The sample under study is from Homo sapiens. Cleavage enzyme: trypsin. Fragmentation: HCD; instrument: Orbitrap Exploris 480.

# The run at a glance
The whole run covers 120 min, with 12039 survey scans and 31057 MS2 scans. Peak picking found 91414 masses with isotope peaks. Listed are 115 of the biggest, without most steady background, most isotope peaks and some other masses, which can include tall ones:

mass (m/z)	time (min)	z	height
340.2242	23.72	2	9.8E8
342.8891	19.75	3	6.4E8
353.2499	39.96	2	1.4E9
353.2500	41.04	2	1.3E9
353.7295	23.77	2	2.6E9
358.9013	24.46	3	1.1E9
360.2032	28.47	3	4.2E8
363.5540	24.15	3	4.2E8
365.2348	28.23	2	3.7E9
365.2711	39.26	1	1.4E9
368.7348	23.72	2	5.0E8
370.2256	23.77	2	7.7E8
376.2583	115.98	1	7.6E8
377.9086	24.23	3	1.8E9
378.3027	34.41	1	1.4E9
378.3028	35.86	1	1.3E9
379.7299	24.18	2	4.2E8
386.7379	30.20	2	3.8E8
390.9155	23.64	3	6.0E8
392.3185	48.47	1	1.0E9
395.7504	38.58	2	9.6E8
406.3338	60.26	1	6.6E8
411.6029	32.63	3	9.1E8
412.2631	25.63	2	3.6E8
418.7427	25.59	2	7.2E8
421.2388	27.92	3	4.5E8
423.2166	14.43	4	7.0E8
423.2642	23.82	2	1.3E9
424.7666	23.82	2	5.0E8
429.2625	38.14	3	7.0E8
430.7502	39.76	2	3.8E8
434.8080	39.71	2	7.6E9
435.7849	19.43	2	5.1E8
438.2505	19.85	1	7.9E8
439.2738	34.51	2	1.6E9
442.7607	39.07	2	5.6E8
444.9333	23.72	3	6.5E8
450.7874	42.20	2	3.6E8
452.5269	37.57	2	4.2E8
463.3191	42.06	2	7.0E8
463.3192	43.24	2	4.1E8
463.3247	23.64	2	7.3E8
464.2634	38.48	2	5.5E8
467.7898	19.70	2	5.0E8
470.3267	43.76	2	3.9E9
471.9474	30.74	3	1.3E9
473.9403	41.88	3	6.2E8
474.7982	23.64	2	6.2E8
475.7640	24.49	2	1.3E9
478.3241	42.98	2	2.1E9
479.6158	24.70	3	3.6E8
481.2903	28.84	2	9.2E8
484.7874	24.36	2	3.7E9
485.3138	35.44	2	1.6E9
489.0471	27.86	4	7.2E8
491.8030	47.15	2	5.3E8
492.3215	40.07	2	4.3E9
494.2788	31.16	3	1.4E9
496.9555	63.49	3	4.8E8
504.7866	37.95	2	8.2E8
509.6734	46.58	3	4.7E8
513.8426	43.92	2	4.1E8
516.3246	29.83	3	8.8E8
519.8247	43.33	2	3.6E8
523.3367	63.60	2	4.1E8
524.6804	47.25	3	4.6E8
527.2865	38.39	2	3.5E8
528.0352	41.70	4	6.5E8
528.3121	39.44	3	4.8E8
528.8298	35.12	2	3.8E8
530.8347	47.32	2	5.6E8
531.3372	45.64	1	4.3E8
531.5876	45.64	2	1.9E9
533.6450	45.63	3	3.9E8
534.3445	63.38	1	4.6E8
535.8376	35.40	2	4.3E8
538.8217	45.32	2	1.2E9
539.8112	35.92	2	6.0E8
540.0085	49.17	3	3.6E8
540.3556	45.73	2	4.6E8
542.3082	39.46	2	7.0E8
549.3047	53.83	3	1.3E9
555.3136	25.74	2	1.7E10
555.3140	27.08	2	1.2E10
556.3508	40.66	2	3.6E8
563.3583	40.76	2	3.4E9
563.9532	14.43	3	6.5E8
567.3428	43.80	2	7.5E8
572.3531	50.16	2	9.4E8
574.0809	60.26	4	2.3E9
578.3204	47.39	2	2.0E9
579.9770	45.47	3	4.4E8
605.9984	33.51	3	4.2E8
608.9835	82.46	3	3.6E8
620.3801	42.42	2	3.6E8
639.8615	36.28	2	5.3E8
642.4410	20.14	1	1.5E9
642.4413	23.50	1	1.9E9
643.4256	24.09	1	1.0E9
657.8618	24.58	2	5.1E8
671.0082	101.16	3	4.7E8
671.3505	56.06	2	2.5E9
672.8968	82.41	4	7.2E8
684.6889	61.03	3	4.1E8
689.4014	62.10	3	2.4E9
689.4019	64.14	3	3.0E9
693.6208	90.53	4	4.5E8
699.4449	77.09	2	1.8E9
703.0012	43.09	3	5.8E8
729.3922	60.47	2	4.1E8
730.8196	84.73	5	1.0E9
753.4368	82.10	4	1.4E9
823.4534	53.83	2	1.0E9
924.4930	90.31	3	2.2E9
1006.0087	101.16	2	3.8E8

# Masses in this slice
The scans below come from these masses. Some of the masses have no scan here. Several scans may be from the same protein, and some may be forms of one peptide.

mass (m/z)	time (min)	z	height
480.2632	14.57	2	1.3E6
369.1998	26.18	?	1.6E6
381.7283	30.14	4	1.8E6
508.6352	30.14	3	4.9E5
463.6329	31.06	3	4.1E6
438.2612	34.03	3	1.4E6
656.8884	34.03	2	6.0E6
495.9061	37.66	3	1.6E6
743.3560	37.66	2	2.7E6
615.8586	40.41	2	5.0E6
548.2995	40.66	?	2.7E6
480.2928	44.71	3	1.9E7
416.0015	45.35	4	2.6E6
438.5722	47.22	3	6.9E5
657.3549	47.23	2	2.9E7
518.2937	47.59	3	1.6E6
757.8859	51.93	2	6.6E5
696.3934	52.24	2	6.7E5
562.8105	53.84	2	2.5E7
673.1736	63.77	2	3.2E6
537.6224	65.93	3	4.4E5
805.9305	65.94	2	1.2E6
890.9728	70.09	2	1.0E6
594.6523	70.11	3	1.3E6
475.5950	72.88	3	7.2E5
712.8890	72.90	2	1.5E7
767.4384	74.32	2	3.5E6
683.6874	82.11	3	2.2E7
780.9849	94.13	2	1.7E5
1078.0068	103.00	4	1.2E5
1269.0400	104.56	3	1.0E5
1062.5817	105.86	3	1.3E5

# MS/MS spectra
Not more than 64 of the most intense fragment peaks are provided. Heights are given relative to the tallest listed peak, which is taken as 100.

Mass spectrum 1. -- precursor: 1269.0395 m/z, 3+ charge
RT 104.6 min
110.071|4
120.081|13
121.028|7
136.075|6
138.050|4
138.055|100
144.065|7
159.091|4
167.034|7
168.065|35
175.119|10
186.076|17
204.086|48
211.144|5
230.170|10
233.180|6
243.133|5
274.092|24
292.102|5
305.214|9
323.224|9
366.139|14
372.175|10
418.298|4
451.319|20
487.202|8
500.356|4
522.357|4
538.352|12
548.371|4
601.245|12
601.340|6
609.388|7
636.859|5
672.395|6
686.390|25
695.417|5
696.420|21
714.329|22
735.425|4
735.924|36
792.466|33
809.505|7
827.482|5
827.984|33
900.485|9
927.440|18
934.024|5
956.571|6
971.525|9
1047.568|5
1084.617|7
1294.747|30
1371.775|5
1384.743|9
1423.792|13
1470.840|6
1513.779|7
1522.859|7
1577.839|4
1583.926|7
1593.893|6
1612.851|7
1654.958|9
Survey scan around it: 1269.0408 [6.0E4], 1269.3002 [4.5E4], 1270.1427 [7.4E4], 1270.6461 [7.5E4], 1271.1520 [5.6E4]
Putative IDs:
1) [TMTpro]-EGK[TMTpro]EYGVVLAPDGSTVAVEPLLAGLEAGLQGR with an M+1 precursor, 0.90
Assignments: {"735.924": "b8 2+", "792.466": "b9 2+", "827.984": "b10 2+", "1294.747": "y13", "686.390": "b7 2+", "1423.792": "y14", "175.119": "y1", "1654.958": "b10", "900.485": "y9", "971.525": "y10", "305.214": "whole tag", "1084.617": "y11", "1583.926": "b9", "1522.859": "y15", "136.075": "imm Y", "1470.840": "b8", "601.340": "y6", "1593.893": "y16", "636.859": "b6 2+", "934.024": "b12 2+", "1047.568": "b15-H2O 2+", "1371.775": "b7"}

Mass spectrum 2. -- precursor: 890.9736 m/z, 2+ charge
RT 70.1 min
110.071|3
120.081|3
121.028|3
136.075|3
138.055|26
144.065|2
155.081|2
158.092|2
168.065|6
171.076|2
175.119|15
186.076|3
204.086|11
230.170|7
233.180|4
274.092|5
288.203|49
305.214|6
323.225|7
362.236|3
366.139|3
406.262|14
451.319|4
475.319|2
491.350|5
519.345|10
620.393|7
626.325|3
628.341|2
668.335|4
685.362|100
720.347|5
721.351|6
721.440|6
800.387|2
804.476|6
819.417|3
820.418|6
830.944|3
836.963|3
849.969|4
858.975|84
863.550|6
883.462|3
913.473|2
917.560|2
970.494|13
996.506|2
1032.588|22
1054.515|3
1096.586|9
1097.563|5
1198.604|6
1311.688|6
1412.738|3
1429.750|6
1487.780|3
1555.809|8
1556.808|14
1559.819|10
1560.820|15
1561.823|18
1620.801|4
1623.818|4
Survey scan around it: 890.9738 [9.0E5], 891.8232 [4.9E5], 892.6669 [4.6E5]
Putative IDs:
1) [TMTpro]-TITTM[Oxidation]IDGPQDLR, 0.99
Assignments: {"685.362": "y6", "858.975": "precursor-CH4SO 2+", "288.203": "y2", "1032.588": "b7-CH4SO", "175.119": "y1", "406.262": "b1", "519.345": "b2", "1096.586": "b7", "620.393": "b3", "305.214": "whole tag", "1198.604": "y11-CH4SO", "1429.750": "b11-CH4SO", "804.476": "b5-CH4SO", "1311.688": "y12-CH4SO", "721.440": "b4", "491.350": "a2", "1097.563": "y10-CH4SO", "668.335": "y6-NH3", "628.341": "y5", "800.387": "y7", "158.092": "y1-NH3", "917.560": "b6-CH4SO", "913.473": "y8", "996.506": "y9-CH4SO"}

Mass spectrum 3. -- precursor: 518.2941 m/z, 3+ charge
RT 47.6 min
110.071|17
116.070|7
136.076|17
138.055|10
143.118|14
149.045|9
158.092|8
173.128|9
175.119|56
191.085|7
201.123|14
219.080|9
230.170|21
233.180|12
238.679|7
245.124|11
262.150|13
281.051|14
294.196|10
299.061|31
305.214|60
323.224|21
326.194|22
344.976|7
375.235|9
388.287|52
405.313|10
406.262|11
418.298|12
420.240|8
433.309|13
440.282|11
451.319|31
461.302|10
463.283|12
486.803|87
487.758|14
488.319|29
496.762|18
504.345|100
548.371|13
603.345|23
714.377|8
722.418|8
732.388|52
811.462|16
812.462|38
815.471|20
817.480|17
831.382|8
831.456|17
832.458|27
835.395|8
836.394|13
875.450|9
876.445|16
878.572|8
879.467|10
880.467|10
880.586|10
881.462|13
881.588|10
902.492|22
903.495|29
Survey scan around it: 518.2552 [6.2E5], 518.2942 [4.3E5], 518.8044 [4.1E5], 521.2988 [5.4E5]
Putative IDs:
1) K[TMTpro]AM[Oxidation]AVEDIISR, 0.65
2) [TMTpro]-KAM[Oxidation]AVEDIISR, 0.30
Too few site-determining ions to place the modification firmly.
Assignments (best match): {"504.345": "b2", "305.214": "whole tag", "175.119": "y1", "732.388": "y6", "488.319": "y4", "603.345": "y5", "902.492": "y8", "326.194": "b3 2+", "831.456": "y7", "262.150": "y2", "245.124": "y2-NH3", "405.313": "a1", "375.235": "y3", "722.418": "b4", "158.092": "y1-NH3", "714.377": "y6-H2O"}

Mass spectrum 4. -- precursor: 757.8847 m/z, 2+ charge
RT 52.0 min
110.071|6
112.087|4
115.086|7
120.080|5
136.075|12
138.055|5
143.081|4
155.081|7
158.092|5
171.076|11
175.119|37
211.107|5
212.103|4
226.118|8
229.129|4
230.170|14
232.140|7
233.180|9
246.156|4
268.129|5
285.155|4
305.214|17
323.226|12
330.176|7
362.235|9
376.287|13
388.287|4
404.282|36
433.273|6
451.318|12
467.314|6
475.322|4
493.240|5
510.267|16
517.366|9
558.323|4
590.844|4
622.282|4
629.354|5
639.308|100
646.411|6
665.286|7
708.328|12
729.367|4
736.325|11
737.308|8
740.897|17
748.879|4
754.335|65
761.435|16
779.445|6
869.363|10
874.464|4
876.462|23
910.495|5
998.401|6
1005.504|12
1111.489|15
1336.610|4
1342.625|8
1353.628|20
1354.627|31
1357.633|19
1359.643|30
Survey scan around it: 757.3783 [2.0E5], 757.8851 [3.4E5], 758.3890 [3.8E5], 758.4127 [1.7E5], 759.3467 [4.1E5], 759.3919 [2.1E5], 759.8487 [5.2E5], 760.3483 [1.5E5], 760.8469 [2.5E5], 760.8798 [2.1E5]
Putative IDs:
1) [TMTpro]-VIEDN[Deamidated]EYTAR, 0.99
Assignments: {"639.308": "y5", "754.335": "y6", "175.119": "y1", "404.282": "b1", "876.462": "b5", "305.214": "whole tag", "510.267": "y4", "761.435": "b4", "1111.489": "y9", "376.287": "a1", "1005.504": "b6", "136.075": "imm Y", "736.325": "y6-H2O", "869.363": "y7", "517.366": "b2", "737.308": "y6-NH3", "330.176": "y3-NH3", "646.411": "b3", "998.401": "y8", "493.240": "y4-NH3", "158.092": "y1-NH3", "748.879": "precursor-H2O 2+", "229.129": "y2-NH3", "246.156": "y2", "622.282": "y5-NH3", "112.087": "imm R-NH3"}

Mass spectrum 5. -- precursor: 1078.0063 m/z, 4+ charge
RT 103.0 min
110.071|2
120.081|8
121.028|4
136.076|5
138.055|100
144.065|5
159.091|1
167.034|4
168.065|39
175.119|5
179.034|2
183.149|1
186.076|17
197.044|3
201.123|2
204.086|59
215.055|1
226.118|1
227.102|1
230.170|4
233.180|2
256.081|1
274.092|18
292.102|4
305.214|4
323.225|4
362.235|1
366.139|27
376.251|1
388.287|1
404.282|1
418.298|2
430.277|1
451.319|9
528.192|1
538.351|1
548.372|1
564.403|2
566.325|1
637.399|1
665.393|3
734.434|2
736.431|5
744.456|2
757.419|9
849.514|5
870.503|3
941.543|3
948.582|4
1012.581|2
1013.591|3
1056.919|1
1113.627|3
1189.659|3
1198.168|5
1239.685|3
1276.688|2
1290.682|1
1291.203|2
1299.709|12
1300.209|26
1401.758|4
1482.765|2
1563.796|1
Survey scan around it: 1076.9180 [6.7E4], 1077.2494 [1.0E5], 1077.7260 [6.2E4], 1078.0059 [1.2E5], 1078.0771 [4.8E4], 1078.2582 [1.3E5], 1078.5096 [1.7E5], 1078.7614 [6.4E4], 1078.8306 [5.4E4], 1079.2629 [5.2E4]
Putative IDs:
1) [TMTpro]-GFGVAIVGN[Glycan:HexNAc4Hex5NeuAc1]YTAALPTEAALR, 0.90
Assignments: {"138.055": "HexNAc fragment oxonium", "204.086": "HexNAc oxonium", "168.065": "HexNAc-2H2O oxonium", "366.139": "HexHexNAc oxonium", "1300.209": "Y1 2+ iso1", "274.092": "NeuAc-H2O oxonium", "186.076": "HexNAc-H2O oxonium", "1299.709": "Y1 2+", "757.419": "y7", "120.081": "imm F", "175.119": "y1", "849.514": "b6", "736.431": "b5", "1198.168": "Y0 2+", "144.065": "HexNAc fragment oxonium", "136.076": "imm Y", "305.214": "whole tag", "948.582": "b7", "292.102": "NeuAc oxonium", "665.393": "b4", "1113.627": "y11", "941.543": "y9", "870.503": "y8", "1013.591": "y10 iso1", "1012.581": "y10", "1276.688": "y12", "362.235": "b1", "566.325": "b3", "528.192": "Hex2HexNAc oxonium", "637.399": "a4", "430.277": "y4"}

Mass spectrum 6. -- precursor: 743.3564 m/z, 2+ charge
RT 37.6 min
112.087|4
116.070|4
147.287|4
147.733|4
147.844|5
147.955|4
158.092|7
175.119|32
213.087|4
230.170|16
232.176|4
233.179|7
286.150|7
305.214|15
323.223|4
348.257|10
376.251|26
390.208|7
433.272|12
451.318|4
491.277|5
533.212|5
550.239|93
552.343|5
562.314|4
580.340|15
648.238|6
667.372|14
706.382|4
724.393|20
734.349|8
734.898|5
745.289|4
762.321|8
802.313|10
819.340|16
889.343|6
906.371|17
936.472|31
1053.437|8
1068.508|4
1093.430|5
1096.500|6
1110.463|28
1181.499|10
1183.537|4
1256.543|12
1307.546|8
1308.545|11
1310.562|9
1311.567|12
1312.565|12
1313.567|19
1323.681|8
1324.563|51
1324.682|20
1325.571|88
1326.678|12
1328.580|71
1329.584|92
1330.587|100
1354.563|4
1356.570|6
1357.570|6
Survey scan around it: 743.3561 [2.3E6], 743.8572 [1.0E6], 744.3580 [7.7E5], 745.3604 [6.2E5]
Putative IDs:
1) [TMTpro]-AGFSGPDC[Carbamidomethyl]SQR, 0.99
Assignments: {"550.239": "y4", "175.119": "y1", "936.472": "b7", "1110.463": "y10", "376.251": "b1", "724.393": "b5", "906.371": "y8", "819.340": "y7", "580.340": "b3", "305.214": "whole tag", "667.372": "b4", "433.272": "b2", "348.257": "a1", "802.313": "y7-NH3", "762.321": "y6", "734.349": "precursor-H2O 2+", "1053.437": "y9", "390.208": "y3", "158.092": "y1-NH3", "286.150": "y2-NH3", "1096.500": "b8", "648.238": "y5-NH3", "889.343": "y8-NH3", "1093.430": "y10-NH3", "533.212": "y4-NH3", "552.343": "a3", "112.087": "imm R-NH3", "745.289": "y6-NH3", "706.382": "b5-H2O", "1068.508": "a8", "1183.537": "b9"}

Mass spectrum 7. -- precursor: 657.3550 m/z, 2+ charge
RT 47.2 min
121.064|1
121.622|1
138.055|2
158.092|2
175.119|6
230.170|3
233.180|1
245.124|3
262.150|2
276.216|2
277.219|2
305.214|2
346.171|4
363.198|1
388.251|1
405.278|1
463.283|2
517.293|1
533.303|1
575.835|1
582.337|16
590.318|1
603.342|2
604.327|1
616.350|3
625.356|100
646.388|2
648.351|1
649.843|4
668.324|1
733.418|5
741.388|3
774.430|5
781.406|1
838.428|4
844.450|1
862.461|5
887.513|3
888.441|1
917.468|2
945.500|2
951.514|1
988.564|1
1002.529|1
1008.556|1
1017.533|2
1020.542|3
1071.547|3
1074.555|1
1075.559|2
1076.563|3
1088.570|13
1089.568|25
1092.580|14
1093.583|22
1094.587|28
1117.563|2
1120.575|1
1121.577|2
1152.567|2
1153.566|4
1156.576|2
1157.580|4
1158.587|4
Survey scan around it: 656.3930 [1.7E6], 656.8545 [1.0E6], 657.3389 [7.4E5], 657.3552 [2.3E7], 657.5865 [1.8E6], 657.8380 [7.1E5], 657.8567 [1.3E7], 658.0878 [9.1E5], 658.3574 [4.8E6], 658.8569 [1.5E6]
Putative IDs:
1) [TMTpro]-M[Oxidation]ESLGITSR, 0.90
Assignments: {"625.356": "precursor-CH4SO 2+", "175.119": "y1", "733.418": "y7", "774.430": "b5-CH4SO", "862.461": "y8", "838.428": "b5", "346.171": "y3-NH3", "245.124": "y2-NH3", "887.513": "b6-CH4SO", "646.388": "y6", "1121.577": "b8-H2O", "305.214": "whole tag", "262.150": "y2", "158.092": "y1-NH3", "604.327": "b3-CH4SO", "533.303": "y5", "951.514": "b6", "781.406": "b4", "517.293": "b2-CH4SO", "988.564": "b7-CH4SO", "363.198": "y3", "648.351": "precursor-H2O 2+", "844.450": "y8-H2O", "668.324": "b3"}

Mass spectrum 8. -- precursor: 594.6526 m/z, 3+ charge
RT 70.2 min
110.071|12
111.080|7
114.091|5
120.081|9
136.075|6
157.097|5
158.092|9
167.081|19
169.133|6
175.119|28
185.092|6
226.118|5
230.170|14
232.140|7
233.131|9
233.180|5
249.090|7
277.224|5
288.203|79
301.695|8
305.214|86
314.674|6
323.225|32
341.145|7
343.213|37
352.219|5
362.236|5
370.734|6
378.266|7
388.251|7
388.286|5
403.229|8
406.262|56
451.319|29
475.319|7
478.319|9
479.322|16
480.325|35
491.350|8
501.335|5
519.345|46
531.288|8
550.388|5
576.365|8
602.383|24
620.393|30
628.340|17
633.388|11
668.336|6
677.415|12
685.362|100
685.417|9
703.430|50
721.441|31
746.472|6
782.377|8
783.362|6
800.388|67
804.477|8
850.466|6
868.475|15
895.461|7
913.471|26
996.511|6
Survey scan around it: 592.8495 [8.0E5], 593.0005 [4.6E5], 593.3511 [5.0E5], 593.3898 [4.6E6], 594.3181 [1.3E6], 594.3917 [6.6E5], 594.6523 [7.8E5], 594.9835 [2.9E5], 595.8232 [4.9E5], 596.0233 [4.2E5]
Putative IDs:
1) [TMTpro]-TITTM[Oxidation]IDGPQDLR with an M+1 precursor, 0.99
Assignments: {"685.362": "y6", "305.214": "whole tag", "288.203": "y2", "800.388": "y7", "406.262": "b1", "703.430": "b4-H2O", "519.345": "b2", "721.441": "b4", "620.393": "b3", "175.119": "y1", "913.471": "y8", "602.383": "b3-H2O", "628.340": "y5", "868.475": "b5", "158.092": "y1-NH3", "531.288": "y4", "804.477": "b5-CH4SO", "782.377": "y7-H2O", "491.350": "a2", "403.229": "y3", "249.090": "internal-TM[Oxidation]", "378.266": "a1", "341.145": "internal-PQD", "895.461": "y8-H2O", "668.336": "y6-NH3", "996.511": "y9-CH4SO", "314.674": "y5 2+", "850.466": "b5-H2O", "783.362": "y7-NH3", "501.335": "b2-H2O", "226.118": "internal-PQ"}

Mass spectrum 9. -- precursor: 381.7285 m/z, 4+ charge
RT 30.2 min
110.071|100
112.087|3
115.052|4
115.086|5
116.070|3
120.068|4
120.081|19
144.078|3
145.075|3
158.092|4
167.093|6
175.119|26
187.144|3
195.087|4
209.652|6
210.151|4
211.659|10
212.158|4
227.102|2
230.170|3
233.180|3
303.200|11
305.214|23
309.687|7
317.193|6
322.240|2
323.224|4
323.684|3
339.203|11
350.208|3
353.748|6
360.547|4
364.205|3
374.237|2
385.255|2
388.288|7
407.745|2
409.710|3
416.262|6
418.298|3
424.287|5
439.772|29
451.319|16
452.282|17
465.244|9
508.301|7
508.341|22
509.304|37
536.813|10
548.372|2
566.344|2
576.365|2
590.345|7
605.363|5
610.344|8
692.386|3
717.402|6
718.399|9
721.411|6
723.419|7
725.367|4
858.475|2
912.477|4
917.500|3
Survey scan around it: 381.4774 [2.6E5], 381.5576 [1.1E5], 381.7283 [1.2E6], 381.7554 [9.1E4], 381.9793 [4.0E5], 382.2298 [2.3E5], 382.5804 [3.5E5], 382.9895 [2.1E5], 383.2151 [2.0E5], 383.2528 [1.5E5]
Putative IDs:
1) [TMTpro]-FGHGDK[TMTpro]VR, 0.95
Assignments: {"110.071": "imm H", "509.304": "b2", "439.772": "y5 2+", "175.119": "y1", "305.214": "whole tag", "120.081": "imm F", "452.282": "b1", "339.203": "y6 3+", "536.813": "y7 2+", "508.301": "y6 2+", "167.093": "internal-GH-CO", "353.748": "y3 2+", "424.287": "a1", "158.092": "y1-NH3", "195.087": "internal-GH", "323.684": "b3 2+", "409.710": "b5 2+", "112.087": "imm R-NH3"}

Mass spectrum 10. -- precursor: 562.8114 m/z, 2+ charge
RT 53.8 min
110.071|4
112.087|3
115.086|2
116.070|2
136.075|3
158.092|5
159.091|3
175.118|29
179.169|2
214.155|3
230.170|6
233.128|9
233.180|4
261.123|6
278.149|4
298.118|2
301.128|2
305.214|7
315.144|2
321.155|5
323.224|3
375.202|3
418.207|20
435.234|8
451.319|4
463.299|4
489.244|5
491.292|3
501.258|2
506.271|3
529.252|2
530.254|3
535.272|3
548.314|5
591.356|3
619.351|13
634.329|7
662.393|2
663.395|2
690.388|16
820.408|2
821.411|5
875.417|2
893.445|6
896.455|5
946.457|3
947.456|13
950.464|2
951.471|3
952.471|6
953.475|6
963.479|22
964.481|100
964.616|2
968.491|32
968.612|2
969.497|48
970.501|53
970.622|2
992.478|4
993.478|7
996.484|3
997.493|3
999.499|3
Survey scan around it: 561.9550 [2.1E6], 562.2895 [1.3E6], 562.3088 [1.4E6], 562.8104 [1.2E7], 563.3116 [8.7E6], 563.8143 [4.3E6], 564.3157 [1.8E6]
Putative IDs:
1) [TMTpro]-WGAAPYR, 0.95
Assignments: {"175.118": "y1", "418.207": "y3-NH3", "690.388": "b4", "619.351": "b3", "435.234": "y3", "634.329": "y6", "305.214": "whole tag", "321.155": "y2-NH3", "158.092": "y1-NH3", "548.314": "b2", "489.244": "y4-NH3", "463.299": "a1", "591.356": "a3", "506.271": "y4", "491.292": "b1", "159.091": "imm W", "112.087": "imm R-NH3", "136.075": "imm Y", "662.393": "a4"}

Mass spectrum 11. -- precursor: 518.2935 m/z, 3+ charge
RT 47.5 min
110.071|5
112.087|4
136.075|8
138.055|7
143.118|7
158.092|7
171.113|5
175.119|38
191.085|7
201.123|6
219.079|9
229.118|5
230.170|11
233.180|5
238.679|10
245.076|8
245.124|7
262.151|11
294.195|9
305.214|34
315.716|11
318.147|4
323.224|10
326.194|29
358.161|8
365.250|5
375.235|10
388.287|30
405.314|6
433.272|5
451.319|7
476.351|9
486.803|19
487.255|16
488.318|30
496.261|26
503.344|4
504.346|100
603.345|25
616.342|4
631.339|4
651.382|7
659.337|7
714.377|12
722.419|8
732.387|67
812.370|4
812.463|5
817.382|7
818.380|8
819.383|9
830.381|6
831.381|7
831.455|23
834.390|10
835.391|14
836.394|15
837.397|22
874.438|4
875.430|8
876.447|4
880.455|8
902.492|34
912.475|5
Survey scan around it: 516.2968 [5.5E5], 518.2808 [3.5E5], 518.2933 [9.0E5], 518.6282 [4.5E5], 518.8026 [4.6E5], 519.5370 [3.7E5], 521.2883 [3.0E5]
Putative IDs:
1) K[TMTpro]AM[Oxidation]AVEDIISR, 0.90
2) [TMTpro]-KAM[Oxidation]AVEDIISR, 0.05
Too few site-determining ions to place the modification firmly.
Assignments (best match): {"504.346": "b2", "732.387": "y6", "175.119": "y1", "305.214": "whole tag", "902.492": "y8", "488.318": "y4", "326.194": "b3 2+", "603.345": "y5", "831.455": "y7", "714.377": "y6-H2O", "262.151": "y2", "375.235": "y3", "219.079": "internal-AM[Oxidation]", "476.351": "a2", "358.161": "internal-EDI", "245.076": "internal-ED", "722.419": "b4", "245.124": "y2-NH3", "158.092": "y1-NH3", "651.382": "b3", "143.118": "internal-AV-CO", "191.085": "internal-AM[Oxidation]-CO", "405.314": "a1", "201.123": "internal-IS", "229.118": "internal-VE", "171.113": "internal-AV", "318.147": "internal-M[Oxidation]AV", "112.087": "imm R-NH3"}

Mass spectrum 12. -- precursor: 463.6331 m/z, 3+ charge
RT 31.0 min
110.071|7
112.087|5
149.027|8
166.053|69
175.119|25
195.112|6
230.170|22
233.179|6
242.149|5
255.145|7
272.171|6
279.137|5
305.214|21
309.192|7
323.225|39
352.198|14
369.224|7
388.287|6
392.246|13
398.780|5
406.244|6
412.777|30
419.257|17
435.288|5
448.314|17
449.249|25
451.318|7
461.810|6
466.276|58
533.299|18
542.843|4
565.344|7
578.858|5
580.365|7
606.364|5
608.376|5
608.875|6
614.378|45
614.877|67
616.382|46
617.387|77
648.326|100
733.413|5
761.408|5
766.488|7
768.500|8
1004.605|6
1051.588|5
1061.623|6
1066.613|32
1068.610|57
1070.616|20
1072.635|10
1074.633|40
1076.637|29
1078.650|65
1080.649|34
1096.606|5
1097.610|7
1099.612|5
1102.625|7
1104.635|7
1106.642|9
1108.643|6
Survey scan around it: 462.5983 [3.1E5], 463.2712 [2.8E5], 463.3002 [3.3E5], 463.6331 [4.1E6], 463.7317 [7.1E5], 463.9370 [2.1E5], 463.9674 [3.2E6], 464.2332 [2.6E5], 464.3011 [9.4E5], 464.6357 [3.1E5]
Putative IDs:
1) [TMTpro]-SK[TMTpro]VPPPR, 0.99
Assignments: {"466.276": "y4", "412.777": "b2 2+", "449.249": "y4-NH3", "175.119": "y1", "305.214": "whole tag", "352.198": "y3-NH3", "392.246": "b1", "255.145": "y2-NH3", "369.224": "y3", "565.344": "y5", "272.171": "y2", "112.087": "imm R-NH3"}

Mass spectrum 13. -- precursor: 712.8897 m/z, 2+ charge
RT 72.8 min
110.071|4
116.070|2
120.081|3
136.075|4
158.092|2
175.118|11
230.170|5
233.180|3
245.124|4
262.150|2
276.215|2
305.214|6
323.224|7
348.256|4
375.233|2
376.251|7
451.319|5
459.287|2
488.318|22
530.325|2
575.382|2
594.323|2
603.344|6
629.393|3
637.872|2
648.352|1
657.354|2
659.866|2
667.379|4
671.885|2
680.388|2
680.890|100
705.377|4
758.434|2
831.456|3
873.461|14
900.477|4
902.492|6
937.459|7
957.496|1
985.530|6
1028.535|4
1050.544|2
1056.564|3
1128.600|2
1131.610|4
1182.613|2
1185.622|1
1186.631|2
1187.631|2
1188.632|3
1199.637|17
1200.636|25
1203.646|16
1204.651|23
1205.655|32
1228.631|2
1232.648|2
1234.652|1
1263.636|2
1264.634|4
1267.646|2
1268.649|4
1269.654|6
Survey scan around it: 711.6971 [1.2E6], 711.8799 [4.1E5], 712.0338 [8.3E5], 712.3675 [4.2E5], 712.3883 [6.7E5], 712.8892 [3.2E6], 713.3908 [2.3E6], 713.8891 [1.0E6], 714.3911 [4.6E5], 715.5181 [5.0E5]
Compared with scan 11, this peptide measures about 128.09 Da lighter. The peaks in common include scan 11's y1, y2, y3, y4, y5, y7 and y8. Moved by the same mass: scan 11's b2 to 376.251 (b1 here), b4 to 594.323 (b3 here).
Putative IDs:
1) [TMTpro]-AM[Oxidation]AVEDIISR, 0.99
Assignments: {"680.890": "precursor-CH4SO 2+", "488.318": "y4", "873.461": "b6-CH4SO", "175.118": "y1", "937.459": "b6", "376.251": "b1", "985.530": "y9-CH4SO", "902.492": "y8", "305.214": "whole tag", "603.344": "y5", "348.256": "a1", "245.124": "y2-NH3", "629.393": "b4-CH4SO", "831.456": "y7", "1050.544": "b7", "594.323": "b3", "758.434": "b5-CH4SO", "530.325": "b3-CH4SO", "262.150": "y2", "1232.648": "b9-H2O", "158.092": "y1-NH3", "375.233": "y3", "459.287": "b2-CH4SO"}

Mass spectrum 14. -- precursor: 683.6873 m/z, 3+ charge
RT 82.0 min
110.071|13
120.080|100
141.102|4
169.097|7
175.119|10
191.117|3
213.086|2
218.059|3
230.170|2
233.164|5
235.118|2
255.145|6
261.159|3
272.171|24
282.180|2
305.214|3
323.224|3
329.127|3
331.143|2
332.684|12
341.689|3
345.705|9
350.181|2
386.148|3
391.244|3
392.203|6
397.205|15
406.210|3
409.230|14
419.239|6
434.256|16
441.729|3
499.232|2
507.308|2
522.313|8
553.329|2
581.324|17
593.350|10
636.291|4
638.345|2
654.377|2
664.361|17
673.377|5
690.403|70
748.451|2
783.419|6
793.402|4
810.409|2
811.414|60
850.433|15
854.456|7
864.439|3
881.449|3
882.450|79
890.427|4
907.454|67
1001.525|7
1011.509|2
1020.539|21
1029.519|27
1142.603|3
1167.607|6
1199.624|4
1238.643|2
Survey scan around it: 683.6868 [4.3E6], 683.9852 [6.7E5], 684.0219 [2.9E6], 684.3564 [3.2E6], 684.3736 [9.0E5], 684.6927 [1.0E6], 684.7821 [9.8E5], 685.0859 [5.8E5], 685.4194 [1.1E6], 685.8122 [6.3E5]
Putative IDs:
1) [TMTpro]-EFTEAFLGC[Carbamidomethyl]PAIHPR, 0.99
Assignments: {"120.080": "imm F", "882.450": "b5", "690.403": "y6", "907.454": "y8", "811.414": "b4", "1029.519": "b6", "272.171": "y2", "1020.539": "y9", "581.324": "b2", "664.361": "b3-H2O", "434.256": "b1", "850.433": "y7", "409.230": "y3", "110.071": "imm H", "593.350": "y5", "175.119": "y1", "345.705": "y6 2+", "522.313": "y4", "169.097": "internal-PA", "854.456": "a5", "1001.525": "a6", "1167.607": "y10", "255.145": "y2-NH3", "783.419": "a4", "419.239": "internal-PAIH", "392.203": "y3-NH3", "233.164": "internal-FL-CO", "673.377": "y6-NH3", "890.427": "y8-NH3", "141.102": "internal-PA-CO", "1199.624": "b8", "793.402": "b4-H2O", "305.214": "whole tag", "1142.603": "b7", "329.127": "internal-C[Carbamidomethyl]PA", "261.159": "internal-FL", "386.148": "internal-GC[Carbamidomethyl]PA", "864.439": "b5-H2O", "218.059": "internal-GC[Carbamidomethyl]", "1238.643": "y11", "235.118": "internal-HP", "282.180": "internal-PAI", "553.329": "a2", "1011.509": "b6-H2O", "331.143": "internal-LGC[Carbamidomethyl]", "654.377": "a3"}

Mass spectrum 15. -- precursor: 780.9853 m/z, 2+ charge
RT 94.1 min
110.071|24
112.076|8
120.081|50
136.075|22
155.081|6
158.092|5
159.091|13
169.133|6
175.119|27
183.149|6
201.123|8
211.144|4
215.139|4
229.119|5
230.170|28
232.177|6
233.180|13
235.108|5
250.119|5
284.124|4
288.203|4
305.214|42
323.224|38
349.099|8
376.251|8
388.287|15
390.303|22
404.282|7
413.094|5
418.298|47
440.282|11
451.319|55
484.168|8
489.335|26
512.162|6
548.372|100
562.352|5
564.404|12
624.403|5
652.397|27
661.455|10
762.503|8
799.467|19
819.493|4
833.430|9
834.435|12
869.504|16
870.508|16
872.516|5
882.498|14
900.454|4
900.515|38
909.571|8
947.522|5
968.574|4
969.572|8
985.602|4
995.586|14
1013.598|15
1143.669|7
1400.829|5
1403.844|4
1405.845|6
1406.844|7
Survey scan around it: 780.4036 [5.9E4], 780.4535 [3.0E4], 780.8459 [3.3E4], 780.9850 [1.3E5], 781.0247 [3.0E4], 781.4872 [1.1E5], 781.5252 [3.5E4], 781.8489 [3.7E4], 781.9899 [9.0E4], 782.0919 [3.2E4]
Putative IDs:
1) [TMTpro]-IAYFTLPK[TMTpro], 0.99
Assignments: {"548.372": "y2", "451.319": "y1", "120.081": "imm F", "418.298": "b1", "305.214": "whole tag", "900.515": "b5", "652.397": "b3", "489.335": "b2", "390.303": "a1", "136.075": "imm Y", "799.467": "b4", "1013.598": "b6", "882.498": "b5-H2O", "995.586": "b6-H2O", "661.455": "y3", "909.571": "y5", "762.503": "y4", "1143.669": "y7", "183.149": "internal-LP-CO", "872.516": "a5", "624.403": "a3", "235.108": "internal-AY", "985.602": "a6", "211.144": "internal-LP", "215.139": "internal-TL"}

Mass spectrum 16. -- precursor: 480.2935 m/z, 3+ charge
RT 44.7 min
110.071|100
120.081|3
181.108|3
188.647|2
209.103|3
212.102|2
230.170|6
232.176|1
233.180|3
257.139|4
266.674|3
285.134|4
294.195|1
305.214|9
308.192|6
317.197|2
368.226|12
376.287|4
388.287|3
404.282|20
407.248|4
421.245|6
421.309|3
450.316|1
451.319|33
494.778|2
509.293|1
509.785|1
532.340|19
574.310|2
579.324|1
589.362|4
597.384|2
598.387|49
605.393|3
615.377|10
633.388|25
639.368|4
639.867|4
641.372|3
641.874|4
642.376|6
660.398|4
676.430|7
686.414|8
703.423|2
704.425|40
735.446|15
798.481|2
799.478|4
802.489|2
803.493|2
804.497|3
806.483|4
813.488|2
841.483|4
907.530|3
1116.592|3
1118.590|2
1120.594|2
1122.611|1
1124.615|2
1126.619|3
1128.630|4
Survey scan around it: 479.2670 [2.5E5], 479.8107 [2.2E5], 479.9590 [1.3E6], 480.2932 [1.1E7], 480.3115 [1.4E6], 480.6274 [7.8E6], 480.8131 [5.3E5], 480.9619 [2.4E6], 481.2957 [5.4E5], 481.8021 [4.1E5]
Putative IDs:
1) [TMTpro]-VQTAHFK[TMTpro], 0.99
Assignments: {"110.071": "imm H", "598.387": "y2", "704.425": "b4", "451.319": "y1", "633.388": "b3", "404.282": "b1", "532.340": "b2", "735.446": "y3", "368.226": "y3 2+", "615.377": "b3-H2O", "305.214": "whole tag", "686.414": "b4-H2O", "676.430": "a4", "421.245": "b5 2+", "257.139": "internal-HF-CO", "285.134": "internal-HF", "376.287": "a1", "806.483": "y4", "841.483": "b5", "605.393": "a3", "120.081": "imm F", "907.530": "y5", "209.103": "internal-AH", "181.108": "internal-AH-CO", "813.488": "a5", "494.778": "b6 2+", "509.293": "y6-H2O 2+", "509.785": "y6-NH3 2+"}

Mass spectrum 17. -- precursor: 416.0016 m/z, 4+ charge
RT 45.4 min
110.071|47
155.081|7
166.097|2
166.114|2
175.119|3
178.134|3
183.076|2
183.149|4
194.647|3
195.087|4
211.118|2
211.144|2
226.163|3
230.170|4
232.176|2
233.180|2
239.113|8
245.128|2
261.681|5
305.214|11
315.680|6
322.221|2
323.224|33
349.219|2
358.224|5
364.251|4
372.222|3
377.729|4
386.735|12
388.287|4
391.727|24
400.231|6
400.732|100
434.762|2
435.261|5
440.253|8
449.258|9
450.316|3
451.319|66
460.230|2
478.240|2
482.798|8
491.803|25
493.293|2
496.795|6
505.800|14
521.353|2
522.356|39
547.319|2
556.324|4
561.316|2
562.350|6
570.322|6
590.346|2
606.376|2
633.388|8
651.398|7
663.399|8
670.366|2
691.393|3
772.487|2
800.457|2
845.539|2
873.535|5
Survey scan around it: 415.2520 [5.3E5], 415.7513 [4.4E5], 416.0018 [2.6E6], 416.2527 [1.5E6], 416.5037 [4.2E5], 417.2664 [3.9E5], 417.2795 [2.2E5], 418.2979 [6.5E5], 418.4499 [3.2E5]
Putative IDs:
1) [TMTpro]-HTSLGPLEAK[TMTpro], 0.99
Assignments: {"400.732": "b5 2+", "451.319": "y1", "110.071": "imm H", "522.356": "y2", "391.727": "b5-H2O 2+", "505.800": "b7 2+", "305.214": "whole tag", "449.258": "b6 2+", "633.388": "y3-H2O", "440.253": "b6-H2O 2+", "651.398": "y3", "155.081": "internal-GP", "570.322": "b8 2+", "315.680": "b3 2+", "496.795": "b7-H2O 2+", "261.681": "y2 2+", "183.149": "internal-PL-CO", "226.163": "y1 2+", "372.222": "b4 2+", "561.316": "b8-H2O 2+", "800.457": "b5", "211.144": "internal-PL"}

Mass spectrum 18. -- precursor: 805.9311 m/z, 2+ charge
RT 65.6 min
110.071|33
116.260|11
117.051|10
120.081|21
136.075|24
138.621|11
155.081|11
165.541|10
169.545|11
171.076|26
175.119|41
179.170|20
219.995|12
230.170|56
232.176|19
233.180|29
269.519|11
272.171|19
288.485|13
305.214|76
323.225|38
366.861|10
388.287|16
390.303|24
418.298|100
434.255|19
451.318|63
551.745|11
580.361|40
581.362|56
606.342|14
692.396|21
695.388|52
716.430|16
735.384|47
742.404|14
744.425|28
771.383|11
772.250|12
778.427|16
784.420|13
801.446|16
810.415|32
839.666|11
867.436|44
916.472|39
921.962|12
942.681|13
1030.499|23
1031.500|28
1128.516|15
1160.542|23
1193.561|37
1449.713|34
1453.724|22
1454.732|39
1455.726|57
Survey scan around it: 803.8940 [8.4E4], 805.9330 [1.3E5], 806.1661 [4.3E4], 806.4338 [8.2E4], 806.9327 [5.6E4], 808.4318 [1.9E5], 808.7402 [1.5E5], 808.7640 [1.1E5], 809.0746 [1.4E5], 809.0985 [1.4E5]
Putative IDs:
1) [TMTpro]-LYYGDDEK[TMTpro], 0.99
Assignments: {"418.298": "b1", "305.214": "whole tag", "451.318": "y1", "581.362": "b2", "695.388": "y3", "867.436": "y5", "580.361": "y2", "916.472": "b5", "1193.561": "y7", "810.415": "y4", "744.425": "b3", "1031.500": "b6", "390.303": "a1", "136.075": "imm Y", "1160.542": "b7", "1030.499": "y6", "716.430": "a3", "801.446": "b4"}

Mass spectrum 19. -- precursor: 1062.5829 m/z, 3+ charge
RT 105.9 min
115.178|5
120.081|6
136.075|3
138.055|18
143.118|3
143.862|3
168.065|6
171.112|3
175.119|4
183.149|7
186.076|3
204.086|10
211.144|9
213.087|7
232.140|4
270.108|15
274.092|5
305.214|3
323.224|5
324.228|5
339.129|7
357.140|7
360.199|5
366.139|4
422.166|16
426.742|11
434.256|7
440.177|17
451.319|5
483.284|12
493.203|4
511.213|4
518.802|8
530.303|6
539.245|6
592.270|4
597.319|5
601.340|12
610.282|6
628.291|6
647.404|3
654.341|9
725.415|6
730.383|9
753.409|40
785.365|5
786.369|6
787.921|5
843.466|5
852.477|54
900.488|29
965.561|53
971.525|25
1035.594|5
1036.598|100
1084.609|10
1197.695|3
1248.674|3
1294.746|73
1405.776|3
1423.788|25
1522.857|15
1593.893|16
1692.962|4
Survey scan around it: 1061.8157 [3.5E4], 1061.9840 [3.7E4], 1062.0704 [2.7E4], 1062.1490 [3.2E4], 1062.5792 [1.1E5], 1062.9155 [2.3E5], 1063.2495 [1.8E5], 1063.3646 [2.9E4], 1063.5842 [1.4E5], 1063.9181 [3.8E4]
Putative IDs:
1) [TMTpro]-EYGVVLAPDGSTVAVEPLLAGLEAGLQGR, 0.99
Assignments: {"1036.598": "b7", "1294.746": "y13", "852.477": "b5", "965.561": "b6", "753.409": "b4", "900.488": "y9", "971.525": "y10", "1423.788": "y14", "1593.893": "y16", "270.108": "internal-PDG", "1522.857": "y15", "601.340": "y6", "1084.609": "y11", "730.383": "y7", "654.341": "b3", "211.144": "internal-PL", "183.149": "internal-PL-CO", "434.256": "b1", "213.087": "internal-PD", "357.140": "internal-PDGS", "530.303": "y5", "725.415": "a4", "843.466": "y8", "597.319": "b2", "324.228": "internal-PLL", "360.199": "y3", "232.140": "y2", "175.119": "y1", "1692.962": "y17", "1405.776": "y14-H2O", "171.112": "internal-VA", "305.214": "whole tag", "143.118": "internal-VA-CO", "136.075": "imm Y", "1197.695": "y12", "1248.674": "b9"}

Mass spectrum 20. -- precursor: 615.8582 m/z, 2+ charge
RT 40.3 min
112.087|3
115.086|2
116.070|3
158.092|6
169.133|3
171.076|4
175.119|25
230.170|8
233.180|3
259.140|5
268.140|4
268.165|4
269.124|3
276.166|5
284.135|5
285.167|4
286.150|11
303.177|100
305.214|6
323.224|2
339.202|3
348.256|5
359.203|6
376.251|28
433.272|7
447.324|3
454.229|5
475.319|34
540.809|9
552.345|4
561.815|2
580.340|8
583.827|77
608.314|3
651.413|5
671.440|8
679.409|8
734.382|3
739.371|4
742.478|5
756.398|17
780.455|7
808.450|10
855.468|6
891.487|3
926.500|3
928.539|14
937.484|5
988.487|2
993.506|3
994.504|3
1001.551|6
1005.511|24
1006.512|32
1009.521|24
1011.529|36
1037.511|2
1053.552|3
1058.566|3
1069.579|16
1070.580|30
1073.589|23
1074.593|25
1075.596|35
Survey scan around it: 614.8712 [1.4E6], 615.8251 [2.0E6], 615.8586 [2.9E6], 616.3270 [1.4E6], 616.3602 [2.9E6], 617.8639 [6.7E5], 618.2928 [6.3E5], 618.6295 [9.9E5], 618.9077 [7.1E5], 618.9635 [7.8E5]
Putative IDs:
1) [TMTpro]-AVPVAADQR, 0.99
Assignments: {"303.177": "y2", "475.319": "b2", "376.251": "b1", "175.119": "y1", "756.398": "y7", "928.539": "b7", "286.150": "y2-NH3", "671.440": "b4", "305.214": "whole tag", "158.092": "y1-NH3", "855.468": "y8", "348.256": "a1", "454.229": "internal-PVAAD", "742.478": "b5", "739.371": "y7-NH3", "285.167": "y2-H2O", "268.165": "internal-PVA", "447.324": "a2", "112.087": "imm R-NH3", "339.202": "internal-PVAA"}

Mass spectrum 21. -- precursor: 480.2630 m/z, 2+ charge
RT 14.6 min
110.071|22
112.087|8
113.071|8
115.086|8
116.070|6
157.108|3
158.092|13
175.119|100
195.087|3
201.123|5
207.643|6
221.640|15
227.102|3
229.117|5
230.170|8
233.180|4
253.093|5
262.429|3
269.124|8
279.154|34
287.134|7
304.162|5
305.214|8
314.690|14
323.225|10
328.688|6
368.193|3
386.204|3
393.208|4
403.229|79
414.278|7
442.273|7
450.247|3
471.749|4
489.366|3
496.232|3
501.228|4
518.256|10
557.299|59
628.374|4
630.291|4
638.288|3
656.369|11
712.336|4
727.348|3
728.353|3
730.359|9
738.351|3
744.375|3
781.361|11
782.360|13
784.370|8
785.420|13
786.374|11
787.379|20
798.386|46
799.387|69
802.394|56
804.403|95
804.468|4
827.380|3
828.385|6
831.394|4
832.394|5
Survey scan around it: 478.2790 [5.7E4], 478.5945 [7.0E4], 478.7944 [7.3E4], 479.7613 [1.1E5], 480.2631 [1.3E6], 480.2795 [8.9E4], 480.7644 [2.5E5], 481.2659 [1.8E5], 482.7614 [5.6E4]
Putative IDs: unknown

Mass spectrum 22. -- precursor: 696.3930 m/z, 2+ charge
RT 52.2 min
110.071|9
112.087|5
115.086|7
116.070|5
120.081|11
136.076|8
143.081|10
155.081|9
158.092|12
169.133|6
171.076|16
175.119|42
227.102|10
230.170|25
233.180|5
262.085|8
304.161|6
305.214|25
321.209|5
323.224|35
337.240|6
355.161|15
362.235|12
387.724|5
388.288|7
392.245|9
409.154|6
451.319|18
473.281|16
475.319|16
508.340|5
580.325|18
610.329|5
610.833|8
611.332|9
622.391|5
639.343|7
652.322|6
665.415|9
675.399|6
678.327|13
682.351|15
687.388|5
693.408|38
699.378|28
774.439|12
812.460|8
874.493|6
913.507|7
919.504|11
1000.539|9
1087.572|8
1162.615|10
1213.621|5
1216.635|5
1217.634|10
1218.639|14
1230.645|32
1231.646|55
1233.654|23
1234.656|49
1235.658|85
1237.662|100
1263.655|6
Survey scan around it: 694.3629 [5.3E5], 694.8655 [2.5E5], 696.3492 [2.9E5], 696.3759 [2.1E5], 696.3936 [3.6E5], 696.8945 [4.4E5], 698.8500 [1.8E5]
Putative IDs:
1) [TMTpro]-SSTIPEQLGR, 0.99
Assignments: {"175.119": "y1", "693.408": "b4", "699.378": "y6", "305.214": "whole tag", "580.325": "b3", "473.281": "y4", "355.161": "internal-PEQ", "682.351": "y6-NH3", "158.092": "y1-NH3", "919.504": "b6", "665.415": "a4", "392.245": "b1", "1000.539": "y9", "812.460": "y7", "913.507": "y8", "675.399": "b4-H2O", "112.087": "imm R-NH3", "687.388": "precursor-H2O 2+"}

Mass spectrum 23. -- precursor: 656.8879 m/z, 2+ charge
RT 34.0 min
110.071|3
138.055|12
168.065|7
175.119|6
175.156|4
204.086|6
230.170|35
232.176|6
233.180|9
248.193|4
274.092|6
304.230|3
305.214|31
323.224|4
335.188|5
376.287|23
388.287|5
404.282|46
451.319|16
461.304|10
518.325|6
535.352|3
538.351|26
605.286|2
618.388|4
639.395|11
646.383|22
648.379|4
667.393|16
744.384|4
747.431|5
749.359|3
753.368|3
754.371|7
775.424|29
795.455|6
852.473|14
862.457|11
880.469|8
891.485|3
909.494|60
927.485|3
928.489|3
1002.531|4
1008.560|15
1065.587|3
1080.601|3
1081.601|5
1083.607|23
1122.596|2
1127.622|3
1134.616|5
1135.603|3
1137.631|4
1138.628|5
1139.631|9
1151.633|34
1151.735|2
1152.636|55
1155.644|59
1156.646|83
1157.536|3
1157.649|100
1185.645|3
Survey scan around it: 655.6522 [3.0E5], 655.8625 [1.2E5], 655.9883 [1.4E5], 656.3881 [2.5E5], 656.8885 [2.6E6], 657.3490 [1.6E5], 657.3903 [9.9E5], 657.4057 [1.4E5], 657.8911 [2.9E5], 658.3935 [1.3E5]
Putative IDs:
1) [TMTpro]-VGGQESK[TMTpro], 0.99
Assignments: {"909.494": "y6", "404.282": "b1", "305.214": "whole tag", "775.424": "b5", "538.351": "y2", "376.287": "a1", "646.383": "b4", "667.393": "y3", "451.319": "y1", "852.473": "y5", "862.457": "b6", "461.304": "b2", "518.325": "b3", "795.455": "y4", "747.431": "a5", "618.388": "a4", "648.379": "precursor-NH3 2+", "891.485": "y6-H2O"}

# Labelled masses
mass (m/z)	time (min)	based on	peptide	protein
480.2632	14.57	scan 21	unlabelled	-
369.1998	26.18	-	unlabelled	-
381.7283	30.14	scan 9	[TMTpro]-FGHGDK[TMTpro]VR	C2
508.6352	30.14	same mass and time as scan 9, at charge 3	[TMTpro]-FGHGDK[TMTpro]VR	C2
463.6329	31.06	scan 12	[TMTpro]-SK[TMTpro]VPPPR	C2
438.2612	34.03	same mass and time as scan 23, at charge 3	[TMTpro]-VGGQESK[TMTpro]	TNXB
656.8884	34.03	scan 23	[TMTpro]-VGGQESK[TMTpro]	TNXB
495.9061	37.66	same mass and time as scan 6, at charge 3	[TMTpro]-AGFSGPDC[Carbamidomethyl]SQR	TNXB
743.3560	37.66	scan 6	[TMTpro]-AGFSGPDC[Carbamidomethyl]SQR	TNXB
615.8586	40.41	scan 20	[TMTpro]-AVPVAADQR	TNXB
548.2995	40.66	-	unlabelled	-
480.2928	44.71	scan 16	[TMTpro]-VQTAHFK[TMTpro]	C8A
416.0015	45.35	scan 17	[TMTpro]-HTSLGPLEAK[TMTpro]	C8A
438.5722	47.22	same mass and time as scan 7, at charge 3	[TMTpro]-M[Oxidation]ESLGITSR	C8A
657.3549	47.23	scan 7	[TMTpro]-M[Oxidation]ESLGITSR	C8A
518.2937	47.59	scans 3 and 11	K[TMTpro]AM[Oxidation]AVEDIISR (site uncertain)	C8A
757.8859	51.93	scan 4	[TMTpro]-VIEDN[Deamidated]EYTAR	LYN (or a close relative)
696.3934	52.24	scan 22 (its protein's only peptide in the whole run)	[TMTpro]-SSTIPEQLGR	ATP9A (rests on one peptide)
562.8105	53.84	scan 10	[TMTpro]-WGAAPYR	PGLYRP2
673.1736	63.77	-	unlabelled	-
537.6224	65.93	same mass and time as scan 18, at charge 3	[TMTpro]-LYYGDDEK[TMTpro]	C8A
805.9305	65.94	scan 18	[TMTpro]-LYYGDDEK[TMTpro]	C8A
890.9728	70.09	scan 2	[TMTpro]-TITTM[Oxidation]IDGPQDLR	TNXB
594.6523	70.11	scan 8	[TMTpro]-TITTM[Oxidation]IDGPQDLR with an M+1 precursor	TNXB
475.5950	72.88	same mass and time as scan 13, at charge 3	[TMTpro]-AM[Oxidation]AVEDIISR	C8A
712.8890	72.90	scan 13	[TMTpro]-AM[Oxidation]AVEDIISR	C8A
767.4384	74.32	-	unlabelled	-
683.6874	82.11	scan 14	[TMTpro]-EFTEAFLGC[Carbamidomethyl]PAIHPR	PGLYRP2
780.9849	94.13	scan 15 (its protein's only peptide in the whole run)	[TMTpro]-IAYFTLPK[TMTpro]	UPF1 (rests on one peptide)
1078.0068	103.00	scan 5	[TMTpro]-GFGVAIVGN[Glycan:HexNAc4Hex5NeuAc1]YTAALPTEAALR	PGLYRP2
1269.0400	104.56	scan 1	[TMTpro]-EGK[TMTpro]EYGVVLAPDGSTVAVEPLLAGLEAGLQGR with an M+1 precursor	PGLYRP2
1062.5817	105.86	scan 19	[TMTpro]-EYGVVLAPDGSTVAVEPLLAGLEAGLQGR	PGLYRP2

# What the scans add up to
- Scans 1, 5, 10, 14 and 19: 5 peptides of N-acetylmuramoyl-L-alanine amidase (PGLYRP2, Q96PD5). These scans cover residues 104-135, 371-385, 388-394 and 477-497 of its 576 residues.
- Scans 2, 6, 8, 20 and 23: 4 peptides of Tenascin-X (TNXB, P22105). These scans cover residues 237-247, 835-847, 2568-2574 and 3492-3500 of its 4244 residues.
- Scans 3, 7, 11, 13, 16, 17 and 18: 6 peptides of Complement component C8 alpha chain (C8A, P07357). These scans cover residues 197-204, 296-302, 362-370, 412-422 and 470-479 of its 584 residues.
- Scans 9 and 12: 2 peptides of Complement C2 (C2, P06681). These scans cover residues 167-174 and 720-726 of its 752 residues.